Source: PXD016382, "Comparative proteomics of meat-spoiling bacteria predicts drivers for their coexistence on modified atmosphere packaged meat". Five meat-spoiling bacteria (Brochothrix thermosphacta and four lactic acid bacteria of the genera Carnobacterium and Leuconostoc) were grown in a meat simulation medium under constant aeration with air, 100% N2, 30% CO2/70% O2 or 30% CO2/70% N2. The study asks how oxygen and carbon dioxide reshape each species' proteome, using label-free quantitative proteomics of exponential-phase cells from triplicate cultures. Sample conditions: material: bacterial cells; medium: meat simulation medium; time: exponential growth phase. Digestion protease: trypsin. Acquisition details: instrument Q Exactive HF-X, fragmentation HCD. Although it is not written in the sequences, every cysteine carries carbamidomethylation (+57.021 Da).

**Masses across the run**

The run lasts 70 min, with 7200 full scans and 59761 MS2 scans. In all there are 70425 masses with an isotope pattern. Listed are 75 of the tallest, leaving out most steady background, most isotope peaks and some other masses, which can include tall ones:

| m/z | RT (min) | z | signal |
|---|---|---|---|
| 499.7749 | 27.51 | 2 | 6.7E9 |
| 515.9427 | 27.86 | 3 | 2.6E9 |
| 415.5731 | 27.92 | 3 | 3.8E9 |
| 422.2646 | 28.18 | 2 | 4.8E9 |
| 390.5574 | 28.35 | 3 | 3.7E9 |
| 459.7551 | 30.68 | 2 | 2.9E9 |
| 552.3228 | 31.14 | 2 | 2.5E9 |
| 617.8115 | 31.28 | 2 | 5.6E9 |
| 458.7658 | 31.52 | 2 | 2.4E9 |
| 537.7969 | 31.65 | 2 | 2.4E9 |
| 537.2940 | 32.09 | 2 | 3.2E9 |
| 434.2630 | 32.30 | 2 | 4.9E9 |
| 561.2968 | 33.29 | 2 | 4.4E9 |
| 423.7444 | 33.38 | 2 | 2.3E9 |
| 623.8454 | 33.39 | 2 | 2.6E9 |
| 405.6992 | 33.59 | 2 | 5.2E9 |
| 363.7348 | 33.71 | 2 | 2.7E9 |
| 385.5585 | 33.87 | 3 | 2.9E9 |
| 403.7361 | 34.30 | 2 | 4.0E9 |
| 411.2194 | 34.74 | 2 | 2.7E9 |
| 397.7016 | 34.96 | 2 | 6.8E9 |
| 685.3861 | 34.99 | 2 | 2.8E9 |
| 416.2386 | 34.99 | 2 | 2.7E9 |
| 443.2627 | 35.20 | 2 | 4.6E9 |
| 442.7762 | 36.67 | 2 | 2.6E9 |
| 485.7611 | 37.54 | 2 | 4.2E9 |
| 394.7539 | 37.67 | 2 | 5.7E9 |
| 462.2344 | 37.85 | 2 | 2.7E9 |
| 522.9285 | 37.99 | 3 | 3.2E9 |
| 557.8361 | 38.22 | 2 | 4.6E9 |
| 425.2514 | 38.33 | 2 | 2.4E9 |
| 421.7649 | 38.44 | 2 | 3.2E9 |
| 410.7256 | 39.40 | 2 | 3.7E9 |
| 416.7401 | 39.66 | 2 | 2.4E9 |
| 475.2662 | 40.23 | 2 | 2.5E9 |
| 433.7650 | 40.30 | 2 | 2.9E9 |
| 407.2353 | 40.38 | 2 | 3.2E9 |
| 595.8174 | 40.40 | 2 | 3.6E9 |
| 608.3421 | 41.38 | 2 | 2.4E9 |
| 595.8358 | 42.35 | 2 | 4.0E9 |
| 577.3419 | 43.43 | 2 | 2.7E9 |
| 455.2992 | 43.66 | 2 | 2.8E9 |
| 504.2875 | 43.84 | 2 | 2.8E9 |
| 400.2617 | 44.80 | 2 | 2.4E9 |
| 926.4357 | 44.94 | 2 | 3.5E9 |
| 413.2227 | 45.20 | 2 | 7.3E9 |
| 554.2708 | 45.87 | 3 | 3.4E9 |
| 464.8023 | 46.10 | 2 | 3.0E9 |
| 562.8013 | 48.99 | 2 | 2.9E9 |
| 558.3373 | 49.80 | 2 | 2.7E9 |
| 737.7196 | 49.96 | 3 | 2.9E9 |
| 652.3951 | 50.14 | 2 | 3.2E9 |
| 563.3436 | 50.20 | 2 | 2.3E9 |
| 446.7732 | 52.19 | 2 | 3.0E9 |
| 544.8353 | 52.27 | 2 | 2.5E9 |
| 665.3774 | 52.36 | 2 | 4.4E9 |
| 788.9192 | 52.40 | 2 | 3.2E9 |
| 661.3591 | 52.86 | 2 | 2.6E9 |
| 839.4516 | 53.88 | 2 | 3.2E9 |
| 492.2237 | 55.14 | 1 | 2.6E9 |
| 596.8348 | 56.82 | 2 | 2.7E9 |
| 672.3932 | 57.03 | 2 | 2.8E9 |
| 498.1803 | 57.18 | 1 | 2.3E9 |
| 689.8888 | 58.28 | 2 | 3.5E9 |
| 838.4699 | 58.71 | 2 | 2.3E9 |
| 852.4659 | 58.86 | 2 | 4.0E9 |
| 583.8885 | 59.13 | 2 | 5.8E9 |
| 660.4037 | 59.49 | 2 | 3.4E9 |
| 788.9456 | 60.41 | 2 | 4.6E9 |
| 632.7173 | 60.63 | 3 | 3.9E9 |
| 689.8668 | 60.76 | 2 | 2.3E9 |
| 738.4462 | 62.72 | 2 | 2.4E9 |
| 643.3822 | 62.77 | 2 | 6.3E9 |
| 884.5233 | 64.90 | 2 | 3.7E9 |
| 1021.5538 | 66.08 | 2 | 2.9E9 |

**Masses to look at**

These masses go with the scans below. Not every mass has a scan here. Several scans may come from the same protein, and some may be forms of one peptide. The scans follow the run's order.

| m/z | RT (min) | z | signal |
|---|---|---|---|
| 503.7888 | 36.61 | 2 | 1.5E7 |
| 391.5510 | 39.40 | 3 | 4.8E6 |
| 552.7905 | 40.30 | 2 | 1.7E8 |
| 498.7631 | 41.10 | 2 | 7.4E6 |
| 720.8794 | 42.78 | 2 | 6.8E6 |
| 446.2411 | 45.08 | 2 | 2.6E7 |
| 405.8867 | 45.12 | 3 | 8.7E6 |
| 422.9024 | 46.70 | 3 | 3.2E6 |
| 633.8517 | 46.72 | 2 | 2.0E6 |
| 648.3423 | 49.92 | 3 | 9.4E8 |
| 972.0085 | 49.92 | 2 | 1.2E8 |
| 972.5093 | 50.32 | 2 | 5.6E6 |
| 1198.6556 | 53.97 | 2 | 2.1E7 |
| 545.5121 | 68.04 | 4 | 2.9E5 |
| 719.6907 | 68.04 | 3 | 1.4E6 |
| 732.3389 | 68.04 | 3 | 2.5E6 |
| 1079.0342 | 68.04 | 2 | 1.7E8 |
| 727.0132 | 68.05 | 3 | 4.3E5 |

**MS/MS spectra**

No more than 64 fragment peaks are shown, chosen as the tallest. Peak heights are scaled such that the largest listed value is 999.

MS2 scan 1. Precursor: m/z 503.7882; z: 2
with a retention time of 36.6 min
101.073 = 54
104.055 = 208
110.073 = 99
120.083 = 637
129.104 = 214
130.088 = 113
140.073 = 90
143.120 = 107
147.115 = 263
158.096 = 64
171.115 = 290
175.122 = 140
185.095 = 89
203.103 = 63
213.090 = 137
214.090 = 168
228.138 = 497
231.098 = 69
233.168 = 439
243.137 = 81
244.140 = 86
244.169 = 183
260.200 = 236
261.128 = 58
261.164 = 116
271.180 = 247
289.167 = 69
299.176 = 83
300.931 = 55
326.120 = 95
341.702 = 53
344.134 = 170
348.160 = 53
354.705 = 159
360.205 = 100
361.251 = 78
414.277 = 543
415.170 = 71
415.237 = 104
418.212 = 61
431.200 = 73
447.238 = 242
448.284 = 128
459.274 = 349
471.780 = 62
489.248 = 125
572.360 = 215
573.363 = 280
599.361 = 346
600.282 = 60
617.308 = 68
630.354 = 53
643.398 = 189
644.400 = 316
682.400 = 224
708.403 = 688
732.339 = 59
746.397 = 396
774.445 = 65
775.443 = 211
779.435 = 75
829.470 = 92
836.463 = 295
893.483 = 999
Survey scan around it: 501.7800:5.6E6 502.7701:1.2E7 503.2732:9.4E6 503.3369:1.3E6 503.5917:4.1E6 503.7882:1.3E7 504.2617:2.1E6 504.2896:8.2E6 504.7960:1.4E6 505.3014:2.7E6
What it could be: {"IGGAPYSTLK": "99%"}
Source protein: DNA protection during starvation protein (dps, A0A2X0QGW3)
Peak identities:
- 147.115: y1
- 260.200: y2
- 361.251: y3
- 448.284: y4
- 708.403: y6
- 354.705: y6++
- 779.435: y7
- 836.463: y8
- 893.483: y9
- 171.115: b2
- 228.138: b3
- 299.176: b4
- 129.104: y1-H2O
- 130.088: y1-NH3
- 143.120: a2
- 271.180: a4
- 348.160: internal-PYS

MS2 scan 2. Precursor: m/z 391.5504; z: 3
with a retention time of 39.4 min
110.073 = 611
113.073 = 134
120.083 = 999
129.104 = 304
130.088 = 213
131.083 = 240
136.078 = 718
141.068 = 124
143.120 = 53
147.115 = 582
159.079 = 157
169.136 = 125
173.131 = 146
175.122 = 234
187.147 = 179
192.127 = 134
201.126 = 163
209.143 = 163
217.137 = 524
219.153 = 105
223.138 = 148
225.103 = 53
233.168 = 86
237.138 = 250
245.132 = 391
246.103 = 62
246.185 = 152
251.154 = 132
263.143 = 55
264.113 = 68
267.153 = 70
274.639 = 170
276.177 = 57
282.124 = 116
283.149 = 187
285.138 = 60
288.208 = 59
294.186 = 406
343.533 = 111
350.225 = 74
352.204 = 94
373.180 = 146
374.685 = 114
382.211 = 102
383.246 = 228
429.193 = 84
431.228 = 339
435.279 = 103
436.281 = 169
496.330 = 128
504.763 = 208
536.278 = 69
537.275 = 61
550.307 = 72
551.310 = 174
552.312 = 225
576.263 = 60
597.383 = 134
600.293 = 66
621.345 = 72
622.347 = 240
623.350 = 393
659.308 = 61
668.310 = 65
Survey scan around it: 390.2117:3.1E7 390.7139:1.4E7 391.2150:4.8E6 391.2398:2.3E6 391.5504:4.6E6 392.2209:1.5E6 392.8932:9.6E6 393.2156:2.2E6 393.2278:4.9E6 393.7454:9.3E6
What it could be: {"GSHFFTLHVK": "99%"}
Source protein: DNA protection during starvation protein (dps, A0A2X0QGW3)
Peak identities:
- 147.115: y1
- 246.185: y2
- 383.246: y3
- 192.127: y3++
- 496.330: y4
- 597.383: y5
- 343.533: y8+++
- 282.124: b3
- 429.193: b4
- 576.263: b5
- 129.104: y1-H2O
- 130.088: y1-NH3
- 264.113: b3-H2O
- 659.308: b6-H2O
- 504.763: b9-H2O++
- 350.225: internal-LHV
- 352.204: internal-TLH
- 110.073: Imm-H
- 120.083: Imm-F

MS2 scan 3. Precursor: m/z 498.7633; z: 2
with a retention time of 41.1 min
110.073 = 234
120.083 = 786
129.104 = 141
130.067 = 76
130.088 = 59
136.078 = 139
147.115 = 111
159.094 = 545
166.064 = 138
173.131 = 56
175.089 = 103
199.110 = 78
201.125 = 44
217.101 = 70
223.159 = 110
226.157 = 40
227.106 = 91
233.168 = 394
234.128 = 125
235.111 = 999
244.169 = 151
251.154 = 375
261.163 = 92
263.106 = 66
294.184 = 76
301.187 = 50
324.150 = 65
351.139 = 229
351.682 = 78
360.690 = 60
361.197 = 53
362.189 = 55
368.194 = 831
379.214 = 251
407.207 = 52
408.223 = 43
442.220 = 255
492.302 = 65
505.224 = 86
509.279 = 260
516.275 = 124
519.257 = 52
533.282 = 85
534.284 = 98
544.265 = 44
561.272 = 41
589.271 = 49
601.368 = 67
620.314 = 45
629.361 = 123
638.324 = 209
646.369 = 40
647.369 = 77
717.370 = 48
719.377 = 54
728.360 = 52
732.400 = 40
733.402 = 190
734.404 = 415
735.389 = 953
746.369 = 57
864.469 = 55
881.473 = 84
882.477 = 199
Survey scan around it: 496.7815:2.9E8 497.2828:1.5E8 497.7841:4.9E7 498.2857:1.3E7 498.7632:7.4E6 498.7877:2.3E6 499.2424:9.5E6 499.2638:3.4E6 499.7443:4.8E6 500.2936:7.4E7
What it could be: {"LHQLHWY": "99%"}
Source protein: DNA protection during starvation protein (dps, A0A2X0QGW3)
Peak identities:
- 505.224: y3
- 746.369: y5
- 442.220: y6++
- 251.154: b2
- 379.214: b3
- 492.302: b4
- 629.361: b5
- 408.223: b6++
- 361.197: b3-H2O
- 362.189: b3-NH3
- 223.159: a2
- 601.368: a5
- 516.275: internal-HQLH
- 110.073: Imm-H
- 136.078: Imm-Y
- 159.094: Imm-W

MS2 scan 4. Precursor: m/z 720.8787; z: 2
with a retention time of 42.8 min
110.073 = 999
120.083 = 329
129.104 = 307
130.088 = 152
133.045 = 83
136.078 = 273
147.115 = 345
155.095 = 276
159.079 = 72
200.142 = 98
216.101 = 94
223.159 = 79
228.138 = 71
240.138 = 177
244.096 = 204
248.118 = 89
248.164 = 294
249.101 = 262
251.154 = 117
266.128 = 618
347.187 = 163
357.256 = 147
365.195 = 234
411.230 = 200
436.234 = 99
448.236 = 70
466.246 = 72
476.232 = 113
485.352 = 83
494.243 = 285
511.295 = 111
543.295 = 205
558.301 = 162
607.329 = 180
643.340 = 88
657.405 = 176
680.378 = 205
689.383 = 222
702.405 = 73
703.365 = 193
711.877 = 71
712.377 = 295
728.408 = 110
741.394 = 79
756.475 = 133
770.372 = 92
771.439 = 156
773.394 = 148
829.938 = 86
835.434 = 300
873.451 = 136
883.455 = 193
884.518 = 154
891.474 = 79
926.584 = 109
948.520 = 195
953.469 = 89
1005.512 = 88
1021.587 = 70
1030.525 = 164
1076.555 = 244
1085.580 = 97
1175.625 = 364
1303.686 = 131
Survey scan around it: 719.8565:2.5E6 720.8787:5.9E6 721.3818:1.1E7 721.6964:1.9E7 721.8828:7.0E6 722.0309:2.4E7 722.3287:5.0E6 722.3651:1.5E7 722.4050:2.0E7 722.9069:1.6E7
What it could be: {"HQVANYGLFYTK": "99%"}
Source protein: DNA protection during starvation protein (dps, A0A2X0QGW3)
Peak identities:
- 147.115: y1
- 248.164: y2
- 411.230: y3
- 558.301: y4
- 728.408: y6
- 891.474: y7
- 1005.512: y8
- 1076.555: y9
- 1175.625: y10
- 1303.686: y11
- 266.128: b2
- 365.195: b3
- 436.234: b4
- 770.372: b7
- 883.455: b8
- 1030.525: b9
- 129.104: y1-H2O
- 130.088: y1-NH3
- 643.340: y11-H2O++
- 248.118: b2-H2O
- 249.101: b2-NH3
- 347.187: b3-H2O
- 711.877: precursor-H2O++
- 200.142: internal-QV-CO
- 228.138: internal-QV
- 110.073: Imm-H
- 120.083: Imm-F
- 136.078: Imm-Y

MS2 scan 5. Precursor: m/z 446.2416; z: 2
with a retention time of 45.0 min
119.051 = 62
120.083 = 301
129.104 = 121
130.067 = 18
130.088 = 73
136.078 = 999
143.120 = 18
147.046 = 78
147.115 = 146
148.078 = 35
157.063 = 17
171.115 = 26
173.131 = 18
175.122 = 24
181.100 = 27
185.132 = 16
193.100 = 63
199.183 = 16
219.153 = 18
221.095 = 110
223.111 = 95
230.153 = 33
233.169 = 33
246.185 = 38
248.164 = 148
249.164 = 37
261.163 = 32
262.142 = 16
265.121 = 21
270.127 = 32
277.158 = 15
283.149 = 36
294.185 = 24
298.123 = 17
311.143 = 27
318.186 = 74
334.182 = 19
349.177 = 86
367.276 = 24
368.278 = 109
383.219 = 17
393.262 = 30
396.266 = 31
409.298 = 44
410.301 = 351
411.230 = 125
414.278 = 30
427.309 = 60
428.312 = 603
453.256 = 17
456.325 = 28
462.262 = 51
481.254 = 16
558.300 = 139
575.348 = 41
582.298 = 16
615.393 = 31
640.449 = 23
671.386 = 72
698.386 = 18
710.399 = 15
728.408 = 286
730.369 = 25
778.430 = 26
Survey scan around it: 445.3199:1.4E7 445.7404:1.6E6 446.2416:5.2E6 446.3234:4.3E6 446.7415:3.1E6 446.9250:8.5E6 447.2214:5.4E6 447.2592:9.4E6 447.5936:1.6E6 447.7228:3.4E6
Against scan 4, the neutral mass is about 549.27 Da lighter. Shared peaks include scan 4's y1, y2, y3, y4 and y6. Moved by the same mass: scan 4's b7 to 221.095 (b2 here), b8 to 334.182 (b3 here), b9 to 481.254 (b4 here).
What it could be: {"YGLFYTK": "99%"}
Source protein: DNA protection during starvation protein (dps, A0A2X0QGW3)
Peak identities:
- 147.115: y1
- 248.164: y2
- 411.230: y3
- 558.300: y4
- 671.386: y5
- 728.408: y6
- 221.095: b2
- 334.182: b3
- 481.254: b4
- 129.104: y1-H2O
- 130.088: y1-NH3
- 230.153: y2-H2O
- 710.399: y6-H2O
- 193.100: a2
- 453.256: a4
- 143.120: internal-GL-CO
- 171.115: internal-GL
- 233.169: internal-LF-CO
- 261.163: internal-LF
- 265.121: internal-YT
- 283.149: internal-FY-CO
- 311.143: internal-FY
- 318.186: internal-GLF
- 120.083: Imm-F
- 136.078: Imm-Y

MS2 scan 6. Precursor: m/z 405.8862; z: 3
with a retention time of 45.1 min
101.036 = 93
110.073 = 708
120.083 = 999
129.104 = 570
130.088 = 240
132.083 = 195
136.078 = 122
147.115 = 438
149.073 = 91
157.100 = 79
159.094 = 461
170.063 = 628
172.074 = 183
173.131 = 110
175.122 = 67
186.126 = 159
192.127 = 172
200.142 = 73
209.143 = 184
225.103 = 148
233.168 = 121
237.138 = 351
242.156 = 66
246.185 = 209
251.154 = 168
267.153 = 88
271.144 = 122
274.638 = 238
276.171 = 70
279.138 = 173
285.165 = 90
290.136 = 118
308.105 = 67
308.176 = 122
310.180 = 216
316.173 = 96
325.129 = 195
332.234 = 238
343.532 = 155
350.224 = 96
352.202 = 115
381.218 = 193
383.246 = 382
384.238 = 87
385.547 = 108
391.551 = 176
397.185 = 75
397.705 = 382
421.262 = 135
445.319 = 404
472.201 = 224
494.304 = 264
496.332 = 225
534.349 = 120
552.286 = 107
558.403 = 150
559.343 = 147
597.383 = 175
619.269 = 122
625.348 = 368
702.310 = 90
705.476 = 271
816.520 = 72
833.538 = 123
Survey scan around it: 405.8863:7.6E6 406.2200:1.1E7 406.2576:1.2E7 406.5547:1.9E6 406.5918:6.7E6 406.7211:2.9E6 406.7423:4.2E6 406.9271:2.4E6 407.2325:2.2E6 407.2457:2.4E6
Compared with scan 2, this peptide measures about 43.01 Da heavier. Shared peaks include that scan's y1, y2, y3, y3++, y4, y5 and y8+++. Shifted by that mass: that scan's b3 to 325.129, b4 to 472.201, b5 to 619.269.
What it could be: {"(carb)-GSHFFTLHVK": "75%"}
Source protein: DNA protection during starvation protein (dps, A0A2X0QGW3), if the peptide is right
Peak identities:
- 147.115: y1
- 246.185: y2
- 383.246: y3
- 192.127: y3++
- 496.332: y4
- 597.383: y5
- 343.532: y8+++
- 101.036: b1
- 325.129: b3
- 472.201: b4
- 619.269: b5
- 129.104: y1-H2O
- 130.088: y1-NH3
- 702.310: b6-H2O
- 350.224: internal-LHV
- 352.202: internal-TLH
- 110.073: Imm-H
- 120.083: Imm-F

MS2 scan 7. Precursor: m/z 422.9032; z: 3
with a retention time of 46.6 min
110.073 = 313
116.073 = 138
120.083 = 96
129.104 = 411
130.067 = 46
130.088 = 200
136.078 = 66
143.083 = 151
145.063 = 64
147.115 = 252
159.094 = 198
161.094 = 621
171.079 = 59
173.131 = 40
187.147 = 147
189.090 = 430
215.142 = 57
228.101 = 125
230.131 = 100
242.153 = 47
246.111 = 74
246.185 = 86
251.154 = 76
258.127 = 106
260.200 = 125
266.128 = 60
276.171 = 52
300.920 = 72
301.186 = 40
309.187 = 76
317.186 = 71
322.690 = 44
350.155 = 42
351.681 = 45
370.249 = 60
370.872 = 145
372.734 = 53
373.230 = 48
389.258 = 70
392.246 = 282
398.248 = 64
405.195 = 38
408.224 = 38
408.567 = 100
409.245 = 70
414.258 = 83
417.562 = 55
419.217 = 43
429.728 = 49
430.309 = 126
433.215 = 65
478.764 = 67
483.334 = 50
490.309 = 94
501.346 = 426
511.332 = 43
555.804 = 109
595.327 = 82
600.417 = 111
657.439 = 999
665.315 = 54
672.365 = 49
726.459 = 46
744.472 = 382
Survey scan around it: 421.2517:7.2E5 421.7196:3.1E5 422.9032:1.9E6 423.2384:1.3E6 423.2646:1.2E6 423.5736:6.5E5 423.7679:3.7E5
What it could be: {"(carb)-LHQLHWYVK": "55%"}
Source protein: DNA protection during starvation protein (dps, A0A2X0QGW3), if the peptide is right
Peak identities:
- 147.115: y1
- 246.185: y2
- 595.327: y4
- 555.804: y8++
- 370.872: y8+++
- 672.365: b5
- 429.728: b6++
- 130.088: y1-NH3
- 478.764: y7-NH3++
- 405.195: b3-NH3
- 129.104: a1
- 110.073: Imm-H
- 136.078: Imm-Y
- 159.094: Imm-W

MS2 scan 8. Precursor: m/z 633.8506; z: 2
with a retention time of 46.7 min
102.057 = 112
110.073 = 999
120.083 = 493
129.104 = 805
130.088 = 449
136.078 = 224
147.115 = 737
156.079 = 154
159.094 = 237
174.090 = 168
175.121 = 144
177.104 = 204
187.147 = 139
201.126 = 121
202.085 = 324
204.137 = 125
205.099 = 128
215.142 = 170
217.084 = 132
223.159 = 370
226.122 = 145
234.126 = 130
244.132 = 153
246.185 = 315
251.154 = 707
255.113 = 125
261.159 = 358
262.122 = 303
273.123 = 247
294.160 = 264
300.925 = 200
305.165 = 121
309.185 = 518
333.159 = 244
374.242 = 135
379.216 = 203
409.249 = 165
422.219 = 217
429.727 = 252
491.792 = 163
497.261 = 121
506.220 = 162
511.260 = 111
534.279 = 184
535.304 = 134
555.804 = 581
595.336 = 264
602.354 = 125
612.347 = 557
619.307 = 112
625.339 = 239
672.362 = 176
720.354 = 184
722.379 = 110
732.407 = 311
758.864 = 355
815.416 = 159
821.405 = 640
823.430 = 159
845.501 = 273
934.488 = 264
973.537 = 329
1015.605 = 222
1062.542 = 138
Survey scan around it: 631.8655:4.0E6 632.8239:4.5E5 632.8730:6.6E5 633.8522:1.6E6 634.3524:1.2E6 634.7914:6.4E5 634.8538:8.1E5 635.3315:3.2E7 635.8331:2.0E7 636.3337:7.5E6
What it could be: {"(carb)-LHQLHWYVK": "90%"}
Source protein: DNA protection during starvation protein (dps, A0A2X0QGW3)
Peak identities:
- 147.115: y1
- 246.185: y2
- 409.249: y3
- 595.336: y4
- 973.537: y7
- 555.804: y8++
- 294.160: b2
- 422.219: b3
- 535.304: b4
- 672.362: b5
- 429.727: b6++
- 511.260: b7++
- 130.088: y1-NH3
- 129.104: a1
- 625.339: precursor-NH3++
- 379.216: internal-HQL
- 110.073: Imm-H
- 136.078: Imm-Y
- 159.094: Imm-W

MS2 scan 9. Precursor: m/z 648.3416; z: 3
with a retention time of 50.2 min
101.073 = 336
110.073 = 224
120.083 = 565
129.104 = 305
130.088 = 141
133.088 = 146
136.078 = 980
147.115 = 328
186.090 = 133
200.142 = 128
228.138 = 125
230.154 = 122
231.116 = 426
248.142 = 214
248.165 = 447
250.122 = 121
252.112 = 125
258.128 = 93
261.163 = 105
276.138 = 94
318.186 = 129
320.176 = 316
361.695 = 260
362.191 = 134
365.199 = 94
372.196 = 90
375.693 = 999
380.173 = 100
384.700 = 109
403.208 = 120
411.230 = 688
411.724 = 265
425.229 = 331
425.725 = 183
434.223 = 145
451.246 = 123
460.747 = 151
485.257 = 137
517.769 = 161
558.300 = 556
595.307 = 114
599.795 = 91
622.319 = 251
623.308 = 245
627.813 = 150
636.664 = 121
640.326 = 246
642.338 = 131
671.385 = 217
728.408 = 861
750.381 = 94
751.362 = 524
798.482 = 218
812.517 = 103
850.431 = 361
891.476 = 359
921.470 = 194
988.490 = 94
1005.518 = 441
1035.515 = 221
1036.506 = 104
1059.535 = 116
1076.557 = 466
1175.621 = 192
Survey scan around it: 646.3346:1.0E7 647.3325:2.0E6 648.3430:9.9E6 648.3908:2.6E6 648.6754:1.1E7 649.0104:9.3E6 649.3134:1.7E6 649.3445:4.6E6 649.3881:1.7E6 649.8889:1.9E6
Relative to scan 4, the neutral mass is about 502.26 Da heavier. The peaks in common include scan 4's y2, y3, y4, y6, y7, y8, y9 and y10.
What it could be: {"QFLNHQVANYGLFYTK": "99%"}
Source protein: DNA protection during starvation protein (dps, A0A2X0QGW3)
Peak identities:
- 147.115: y1
- 248.165: y2
- 411.230: y3
- 558.300: y4
- 671.385: y5
- 728.408: y6
- 891.476: y7
- 1005.518: y8
- 1076.557: y9
- 1175.621: y10
- 276.138: b2
- 640.326: b5
- 384.700: b6++
- 129.104: y1-H2O
- 130.088: y1-NH3
- 230.154: y2-H2O
- 988.490: y8-NH3
- 1059.535: y9-NH3
- 258.128: b2-H2O
- 372.196: b3-NH3
- 485.257: b4-H2O
- 622.319: b5-H2O
- 623.308: b5-NH3
- 750.381: b6-H2O
- 751.362: b6-NH3
- 375.693: b6-H2O++
- 850.431: b7-NH3
- 425.229: b7-H2O++
- 425.725: b7-NH3++
- 921.470: b8-NH3
- 460.747: b8-H2O++
- 1035.515: b9-NH3
- 517.769: b9-H2O++
- 599.795: b10-NH3++
- 627.813: b11-H2O++
- 101.073: a1
- 248.142: a2
- 642.338: precursor-H2O+++
- 186.090: internal-AN
- 200.142: internal-LN-CO
- 228.138: internal-LN
- 252.112: internal-NH
- 261.163: internal-FL
- 318.186: internal-GLF
- 365.199: internal-LNH
- 380.173: internal-NHQ
- 110.073: Imm-H
- 120.083: Imm-F
- 136.078: Imm-Y

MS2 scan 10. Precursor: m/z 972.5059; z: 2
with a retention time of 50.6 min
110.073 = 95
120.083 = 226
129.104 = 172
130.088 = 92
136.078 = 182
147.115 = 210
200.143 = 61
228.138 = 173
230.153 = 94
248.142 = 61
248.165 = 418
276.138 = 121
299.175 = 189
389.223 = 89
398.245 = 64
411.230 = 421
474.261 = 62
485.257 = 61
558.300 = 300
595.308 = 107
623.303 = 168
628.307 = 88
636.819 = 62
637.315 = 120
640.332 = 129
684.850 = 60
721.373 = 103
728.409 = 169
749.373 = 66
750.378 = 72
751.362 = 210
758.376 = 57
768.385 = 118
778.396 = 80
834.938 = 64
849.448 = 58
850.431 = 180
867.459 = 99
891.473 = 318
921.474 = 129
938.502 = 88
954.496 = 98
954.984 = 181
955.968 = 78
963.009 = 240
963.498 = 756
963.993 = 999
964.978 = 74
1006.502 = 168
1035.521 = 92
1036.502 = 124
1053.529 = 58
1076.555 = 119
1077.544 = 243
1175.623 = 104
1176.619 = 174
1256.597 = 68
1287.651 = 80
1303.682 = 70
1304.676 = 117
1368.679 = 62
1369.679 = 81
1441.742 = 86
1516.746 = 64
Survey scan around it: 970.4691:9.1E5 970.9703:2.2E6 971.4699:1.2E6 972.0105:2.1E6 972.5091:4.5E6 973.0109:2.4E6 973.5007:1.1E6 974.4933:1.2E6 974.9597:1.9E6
Compared with scan 9, this peptide measures about 0.99 Da heavier. Recurring here: that scan's b2, b5, y1, y2, y3, y4, y6 and y7. Moved by the same mass: scan 9's y8 to 1006.502, y9 to 1077.544, y10 to 1176.619.
What it could be: {"QFLNHQVAN(deam)YGLFYTK": "99%"}
Source protein: DNA protection during starvation protein (dps, A0A2X0QGW3)
Peak identities:
- 147.115: y1
- 248.165: y2
- 411.230: y3
- 558.300: y4
- 728.409: y6
- 891.473: y7
- 1006.502: y8
- 1077.544: y9
- 1176.619: y10
- 1304.676: y11
- 1441.742: y12
- 721.373: y12++
- 778.396: y13++
- 834.938: y14++
- 276.138: b2
- 389.223: b3
- 640.332: b5
- 768.385: b6
- 867.459: b7
- 938.502: b8
- 1053.529: b9
- 637.315: b11++
- 129.104: y1-H2O
- 130.088: y1-NH3
- 230.153: y2-H2O
- 1287.651: y11-NH3
- 485.257: b4-H2O
- 623.303: b5-NH3
- 750.378: b6-H2O
- 751.362: b6-NH3
- 849.448: b7-H2O
- 850.431: b7-NH3
- 921.474: b8-NH3
- 1035.521: b9-H2O
- 1036.502: b9-NH3
- 1256.597: b11-NH3
- 628.307: b11-H2O++
- 1368.679: b12-H2O
- 1369.679: b12-NH3
- 684.850: b12-H2O++
- 1516.746: b13-NH3
- 758.376: b13-H2O++
- 248.142: a2
- 963.498: precursor-H2O++
- 963.993: precursor-NH3++
- 200.143: internal-LN-CO
- 228.138: internal-LN
- 299.175: internal-QVA
- 110.073: Imm-H
- 120.083: Imm-F
- 136.078: Imm-Y

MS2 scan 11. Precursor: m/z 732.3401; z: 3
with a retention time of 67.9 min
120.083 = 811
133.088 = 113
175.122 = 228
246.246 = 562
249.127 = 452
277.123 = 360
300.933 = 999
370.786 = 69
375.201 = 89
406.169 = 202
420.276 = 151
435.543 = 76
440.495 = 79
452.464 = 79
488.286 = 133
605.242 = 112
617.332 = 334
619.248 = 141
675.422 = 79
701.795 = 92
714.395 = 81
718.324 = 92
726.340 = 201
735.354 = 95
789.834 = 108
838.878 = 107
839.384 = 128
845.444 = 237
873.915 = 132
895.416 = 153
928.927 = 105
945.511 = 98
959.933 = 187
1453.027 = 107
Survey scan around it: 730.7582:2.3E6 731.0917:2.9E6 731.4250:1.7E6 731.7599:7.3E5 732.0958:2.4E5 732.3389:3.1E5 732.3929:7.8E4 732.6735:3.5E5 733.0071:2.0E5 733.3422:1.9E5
What it could be: {"FEELYDETTAILDEIAER with a calcium ion in place of two protons (+37.947 Da) (unlocalised)": "40%"}
Source protein: DNA protection during starvation protein (dps, A0A2X0QGW3), if the peptide is right
Peak identities:
- 175.122: y1
- 375.201: y3
- 488.286: y4
- 617.332: y5
- 845.444: y7
- 838.878: y14++
- 895.416: y15++
- 959.933: y16++
- 277.123: b2
- 406.169: b3
- 249.127: a2
- 726.340: precursor-H2O+++
- 120.083: Imm-F
- 839.384: y14++ M+1

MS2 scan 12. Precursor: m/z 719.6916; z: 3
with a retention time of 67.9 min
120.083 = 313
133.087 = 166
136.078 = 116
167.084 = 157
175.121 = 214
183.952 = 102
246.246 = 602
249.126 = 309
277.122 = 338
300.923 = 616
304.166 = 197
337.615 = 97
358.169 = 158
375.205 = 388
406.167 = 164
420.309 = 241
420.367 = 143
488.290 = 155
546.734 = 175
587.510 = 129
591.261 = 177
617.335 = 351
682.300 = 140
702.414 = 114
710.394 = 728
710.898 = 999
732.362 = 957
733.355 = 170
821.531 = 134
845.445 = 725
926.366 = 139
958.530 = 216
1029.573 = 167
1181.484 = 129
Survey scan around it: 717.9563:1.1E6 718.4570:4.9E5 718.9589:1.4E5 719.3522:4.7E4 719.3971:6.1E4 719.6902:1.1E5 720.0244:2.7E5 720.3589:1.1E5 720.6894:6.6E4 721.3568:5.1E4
What it could be: {"FEELYDETTAILDEIAER": "99%"}
Source protein: DNA protection during starvation protein (dps, A0A2X0QGW3)
Peak identities:
- 175.121: y1
- 304.166: y2
- 375.205: y3
- 488.290: y4
- 617.335: y5
- 732.362: y6
- 845.445: y7
- 958.530: y8
- 1029.573: y9
- 277.122: b2
- 406.167: b3
- 358.169: y6-NH3++
- 249.126: a2
- 120.083: Imm-F
- 136.078: Imm-Y

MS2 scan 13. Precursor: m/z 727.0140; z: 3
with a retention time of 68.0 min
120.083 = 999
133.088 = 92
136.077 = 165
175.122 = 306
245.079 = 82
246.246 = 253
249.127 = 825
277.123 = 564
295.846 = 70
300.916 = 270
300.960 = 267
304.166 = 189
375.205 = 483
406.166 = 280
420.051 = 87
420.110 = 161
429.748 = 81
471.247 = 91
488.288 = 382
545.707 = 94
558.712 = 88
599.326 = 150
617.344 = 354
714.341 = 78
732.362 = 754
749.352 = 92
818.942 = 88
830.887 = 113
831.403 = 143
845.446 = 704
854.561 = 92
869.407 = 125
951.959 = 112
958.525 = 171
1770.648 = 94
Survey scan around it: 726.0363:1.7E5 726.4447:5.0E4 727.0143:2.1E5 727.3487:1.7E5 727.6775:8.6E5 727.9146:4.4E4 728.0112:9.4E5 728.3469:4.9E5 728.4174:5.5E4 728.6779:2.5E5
Relative to scan 12, this peptide measures about 21.97 Da heavier. Shared peaks include scan 12's y1, y2, y3, y4, y5, y6, y7 and y8.
What it could be: {"FEELYDETTAILDEIAER, carrying a sodium ion in place of a proton (+21.982 Da) at an undetermined site": "90%"}
Source protein: DNA protection during starvation protein (dps, A0A2X0QGW3)
Peak identities:
- 175.122: y1
- 304.166: y2
- 375.205: y3
- 488.288: y4
- 617.344: y5
- 732.362: y6
- 845.446: y7
- 958.525: y8
- 749.352: y13++
- 830.887: y14++
- 951.959: y16++
- 277.123: b2
- 406.166: b3
- 599.326: y5-H2O
- 714.341: y6-H2O
- 471.247: y8-NH3++
- 249.127: a2
- 245.079: internal-DE
- 120.083: Imm-F
- 136.077: Imm-Y

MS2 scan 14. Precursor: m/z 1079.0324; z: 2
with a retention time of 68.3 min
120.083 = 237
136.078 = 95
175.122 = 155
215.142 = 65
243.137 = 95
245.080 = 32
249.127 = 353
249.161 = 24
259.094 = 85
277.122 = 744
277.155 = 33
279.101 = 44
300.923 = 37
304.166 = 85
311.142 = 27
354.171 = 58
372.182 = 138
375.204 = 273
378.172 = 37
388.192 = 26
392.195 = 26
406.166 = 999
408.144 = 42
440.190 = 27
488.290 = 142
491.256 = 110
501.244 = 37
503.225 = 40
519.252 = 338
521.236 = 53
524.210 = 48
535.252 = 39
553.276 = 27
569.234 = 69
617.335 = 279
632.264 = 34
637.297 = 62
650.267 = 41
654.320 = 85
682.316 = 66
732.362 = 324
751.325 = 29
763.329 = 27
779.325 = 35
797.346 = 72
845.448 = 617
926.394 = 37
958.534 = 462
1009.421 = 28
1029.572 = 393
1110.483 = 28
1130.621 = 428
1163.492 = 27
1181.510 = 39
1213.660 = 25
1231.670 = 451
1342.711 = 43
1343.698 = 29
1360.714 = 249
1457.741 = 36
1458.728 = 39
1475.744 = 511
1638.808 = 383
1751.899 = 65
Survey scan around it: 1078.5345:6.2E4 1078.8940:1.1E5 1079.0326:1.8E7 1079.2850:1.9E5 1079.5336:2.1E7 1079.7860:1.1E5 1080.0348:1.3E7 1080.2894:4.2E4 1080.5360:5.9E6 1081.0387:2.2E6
The same neutral mass as scan 12, in a different charge state and at about the same time. The peaks in common include scan 12's y2, y3, y4, y5, y6, y7, y8 and y9.
What it could be: {"FEELYDETTAILDEIAER": "99%"}
Source protein: DNA protection during starvation protein (dps, A0A2X0QGW3)
Peak identities:
- 175.122: y1
- 304.166: y2
- 375.204: y3
- 488.290: y4
- 617.335: y5
- 732.362: y6
- 845.448: y7
- 958.534: y8
- 1029.572: y9
- 1130.621: y10
- 1231.670: y11
- 1360.714: y12
- 1475.744: y13
- 1638.808: y14
- 1751.899: y15
- 277.122: b2
- 406.166: b3
- 519.252: b4
- 682.316: b5
- 797.346: b6
- 926.394: b7
- 1213.660: y11-H2O
- 1342.711: y12-H2O
- 1343.698: y12-NH3
- 1457.741: y13-H2O
- 1458.728: y13-NH3
- 501.244: b4-H2O
- 1009.421: b8-H2O
- 1110.483: b9-H2O
- 1181.510: b10-H2O
- 249.127: a2
- 378.172: a3
- 491.256: a4
- 654.320: a5
- 215.142: internal-EL-CO
- 243.137: internal-EL
- 245.080: internal-DE
- 259.094: internal-EE
- 279.101: internal-YD
- 354.171: internal-EEL-H2O
- 372.182: internal-EEL
- 408.144: internal-YDE
- 120.083: Imm-F
- 136.078: Imm-Y

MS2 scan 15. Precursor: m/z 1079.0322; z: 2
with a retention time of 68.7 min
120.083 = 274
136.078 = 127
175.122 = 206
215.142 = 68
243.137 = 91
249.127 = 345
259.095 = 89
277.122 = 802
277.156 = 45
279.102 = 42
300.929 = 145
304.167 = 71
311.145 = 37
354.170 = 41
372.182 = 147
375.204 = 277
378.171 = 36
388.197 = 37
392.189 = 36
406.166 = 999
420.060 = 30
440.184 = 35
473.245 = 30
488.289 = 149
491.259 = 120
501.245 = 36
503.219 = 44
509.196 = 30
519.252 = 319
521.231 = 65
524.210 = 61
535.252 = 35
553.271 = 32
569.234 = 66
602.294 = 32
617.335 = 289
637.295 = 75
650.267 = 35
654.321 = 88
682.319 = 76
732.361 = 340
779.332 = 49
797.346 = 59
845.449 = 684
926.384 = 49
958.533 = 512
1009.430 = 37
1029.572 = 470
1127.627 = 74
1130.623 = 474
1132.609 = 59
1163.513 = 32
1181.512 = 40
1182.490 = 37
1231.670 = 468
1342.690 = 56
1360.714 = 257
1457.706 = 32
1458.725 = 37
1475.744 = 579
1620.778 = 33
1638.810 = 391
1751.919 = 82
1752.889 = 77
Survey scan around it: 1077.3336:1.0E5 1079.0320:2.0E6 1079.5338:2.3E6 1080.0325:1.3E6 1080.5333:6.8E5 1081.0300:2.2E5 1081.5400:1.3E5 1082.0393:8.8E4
The same precursor as scan 14 and at about the same time. Recurring here: scan 14's y7, y8, y9, y10, y11, y12, y13 and y14.
What it could be: {"FEELYDETTAILDEIAER": "99%"}
Source protein: DNA protection during starvation protein (dps, A0A2X0QGW3)
Peak identities:
- 175.122: y1
- 304.167: y2
- 375.204: y3
- 488.289: y4
- 617.335: y5
- 732.361: y6
- 845.449: y7
- 958.533: y8
- 1029.572: y9
- 1130.623: y10
- 1231.670: y11
- 1360.714: y12
- 1475.744: y13
- 1638.810: y14
- 277.122: b2
- 406.166: b3
- 519.252: b4
- 682.319: b5
- 797.346: b6
- 926.384: b7
- 1458.725: y13-NH3
- 501.245: b4-H2O
- 779.332: b6-H2O
- 1009.430: b8-H2O
- 1181.512: b10-H2O
- 249.127: a2
- 378.171: a3
- 491.259: a4
- 654.321: a5
- 215.142: internal-EL-CO
- 243.137: internal-EL
- 259.095: internal-EE
- 277.156: internal-LY
- 279.102: internal-YD
- 354.170: internal-EEL-H2O
- 372.182: internal-EEL
- 392.189: internal-LYD
- 509.196: internal-YDET
- 521.231: internal-ELYD
- 120.083: Imm-F
- 136.078: Imm-Y

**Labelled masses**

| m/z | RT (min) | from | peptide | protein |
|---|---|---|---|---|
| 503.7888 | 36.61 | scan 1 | IGGAPYSTLK | dps |
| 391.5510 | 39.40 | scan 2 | GSHFFTLHVK | dps |
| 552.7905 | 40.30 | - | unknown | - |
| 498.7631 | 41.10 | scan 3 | LHQLHWY | dps |
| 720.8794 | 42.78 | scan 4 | HQVANYGLFYTK | dps |
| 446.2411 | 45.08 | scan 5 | YGLFYTK | dps |
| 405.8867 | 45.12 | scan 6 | (carb)-GSHFFTLHVK (uncertain) | dps, if the peptide is right |
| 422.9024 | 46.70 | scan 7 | (carb)-LHQLHWYVK (uncertain) | dps, if the peptide is right |
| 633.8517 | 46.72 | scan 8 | (carb)-LHQLHWYVK | dps |
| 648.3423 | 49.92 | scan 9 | QFLNHQVANYGLFYTK | dps |
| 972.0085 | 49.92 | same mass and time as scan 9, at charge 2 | QFLNHQVANYGLFYTK | dps |
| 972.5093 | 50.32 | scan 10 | QFLNHQVAN(deam)YGLFYTK | dps |
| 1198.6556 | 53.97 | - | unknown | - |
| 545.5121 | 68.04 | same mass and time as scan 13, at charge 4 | FEELYDETTAILDEIAER with a sodium ion in place of a proton (+21.982 Da); the site is not settled | dps |
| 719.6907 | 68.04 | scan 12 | FEELYDETTAILDEIAER | dps |
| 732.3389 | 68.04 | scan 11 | FEELYDETTAILDEIAER + a calcium ion in place of two protons (+37.947 Da) (site open) (only a guess) | dps, if the peptide is right |
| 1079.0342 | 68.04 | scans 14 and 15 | FEELYDETTAILDEIAER | dps |
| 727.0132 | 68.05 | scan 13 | FEELYDETTAILDEIAER, carrying a sodium ion in place of a proton (+21.982 Da) at an undetermined site | dps |

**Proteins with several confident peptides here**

- Scans 1, 2, 3, 4, 5, 8, 9, 10, 12, 13, 14 and 15: 8 peptides of DNA protection during starvation protein (dps, A0A2X0QGW3). These scans cover residues 11-63 and 67-76 of its 159 residues. Scans 6, 7 and 11 may belong here too.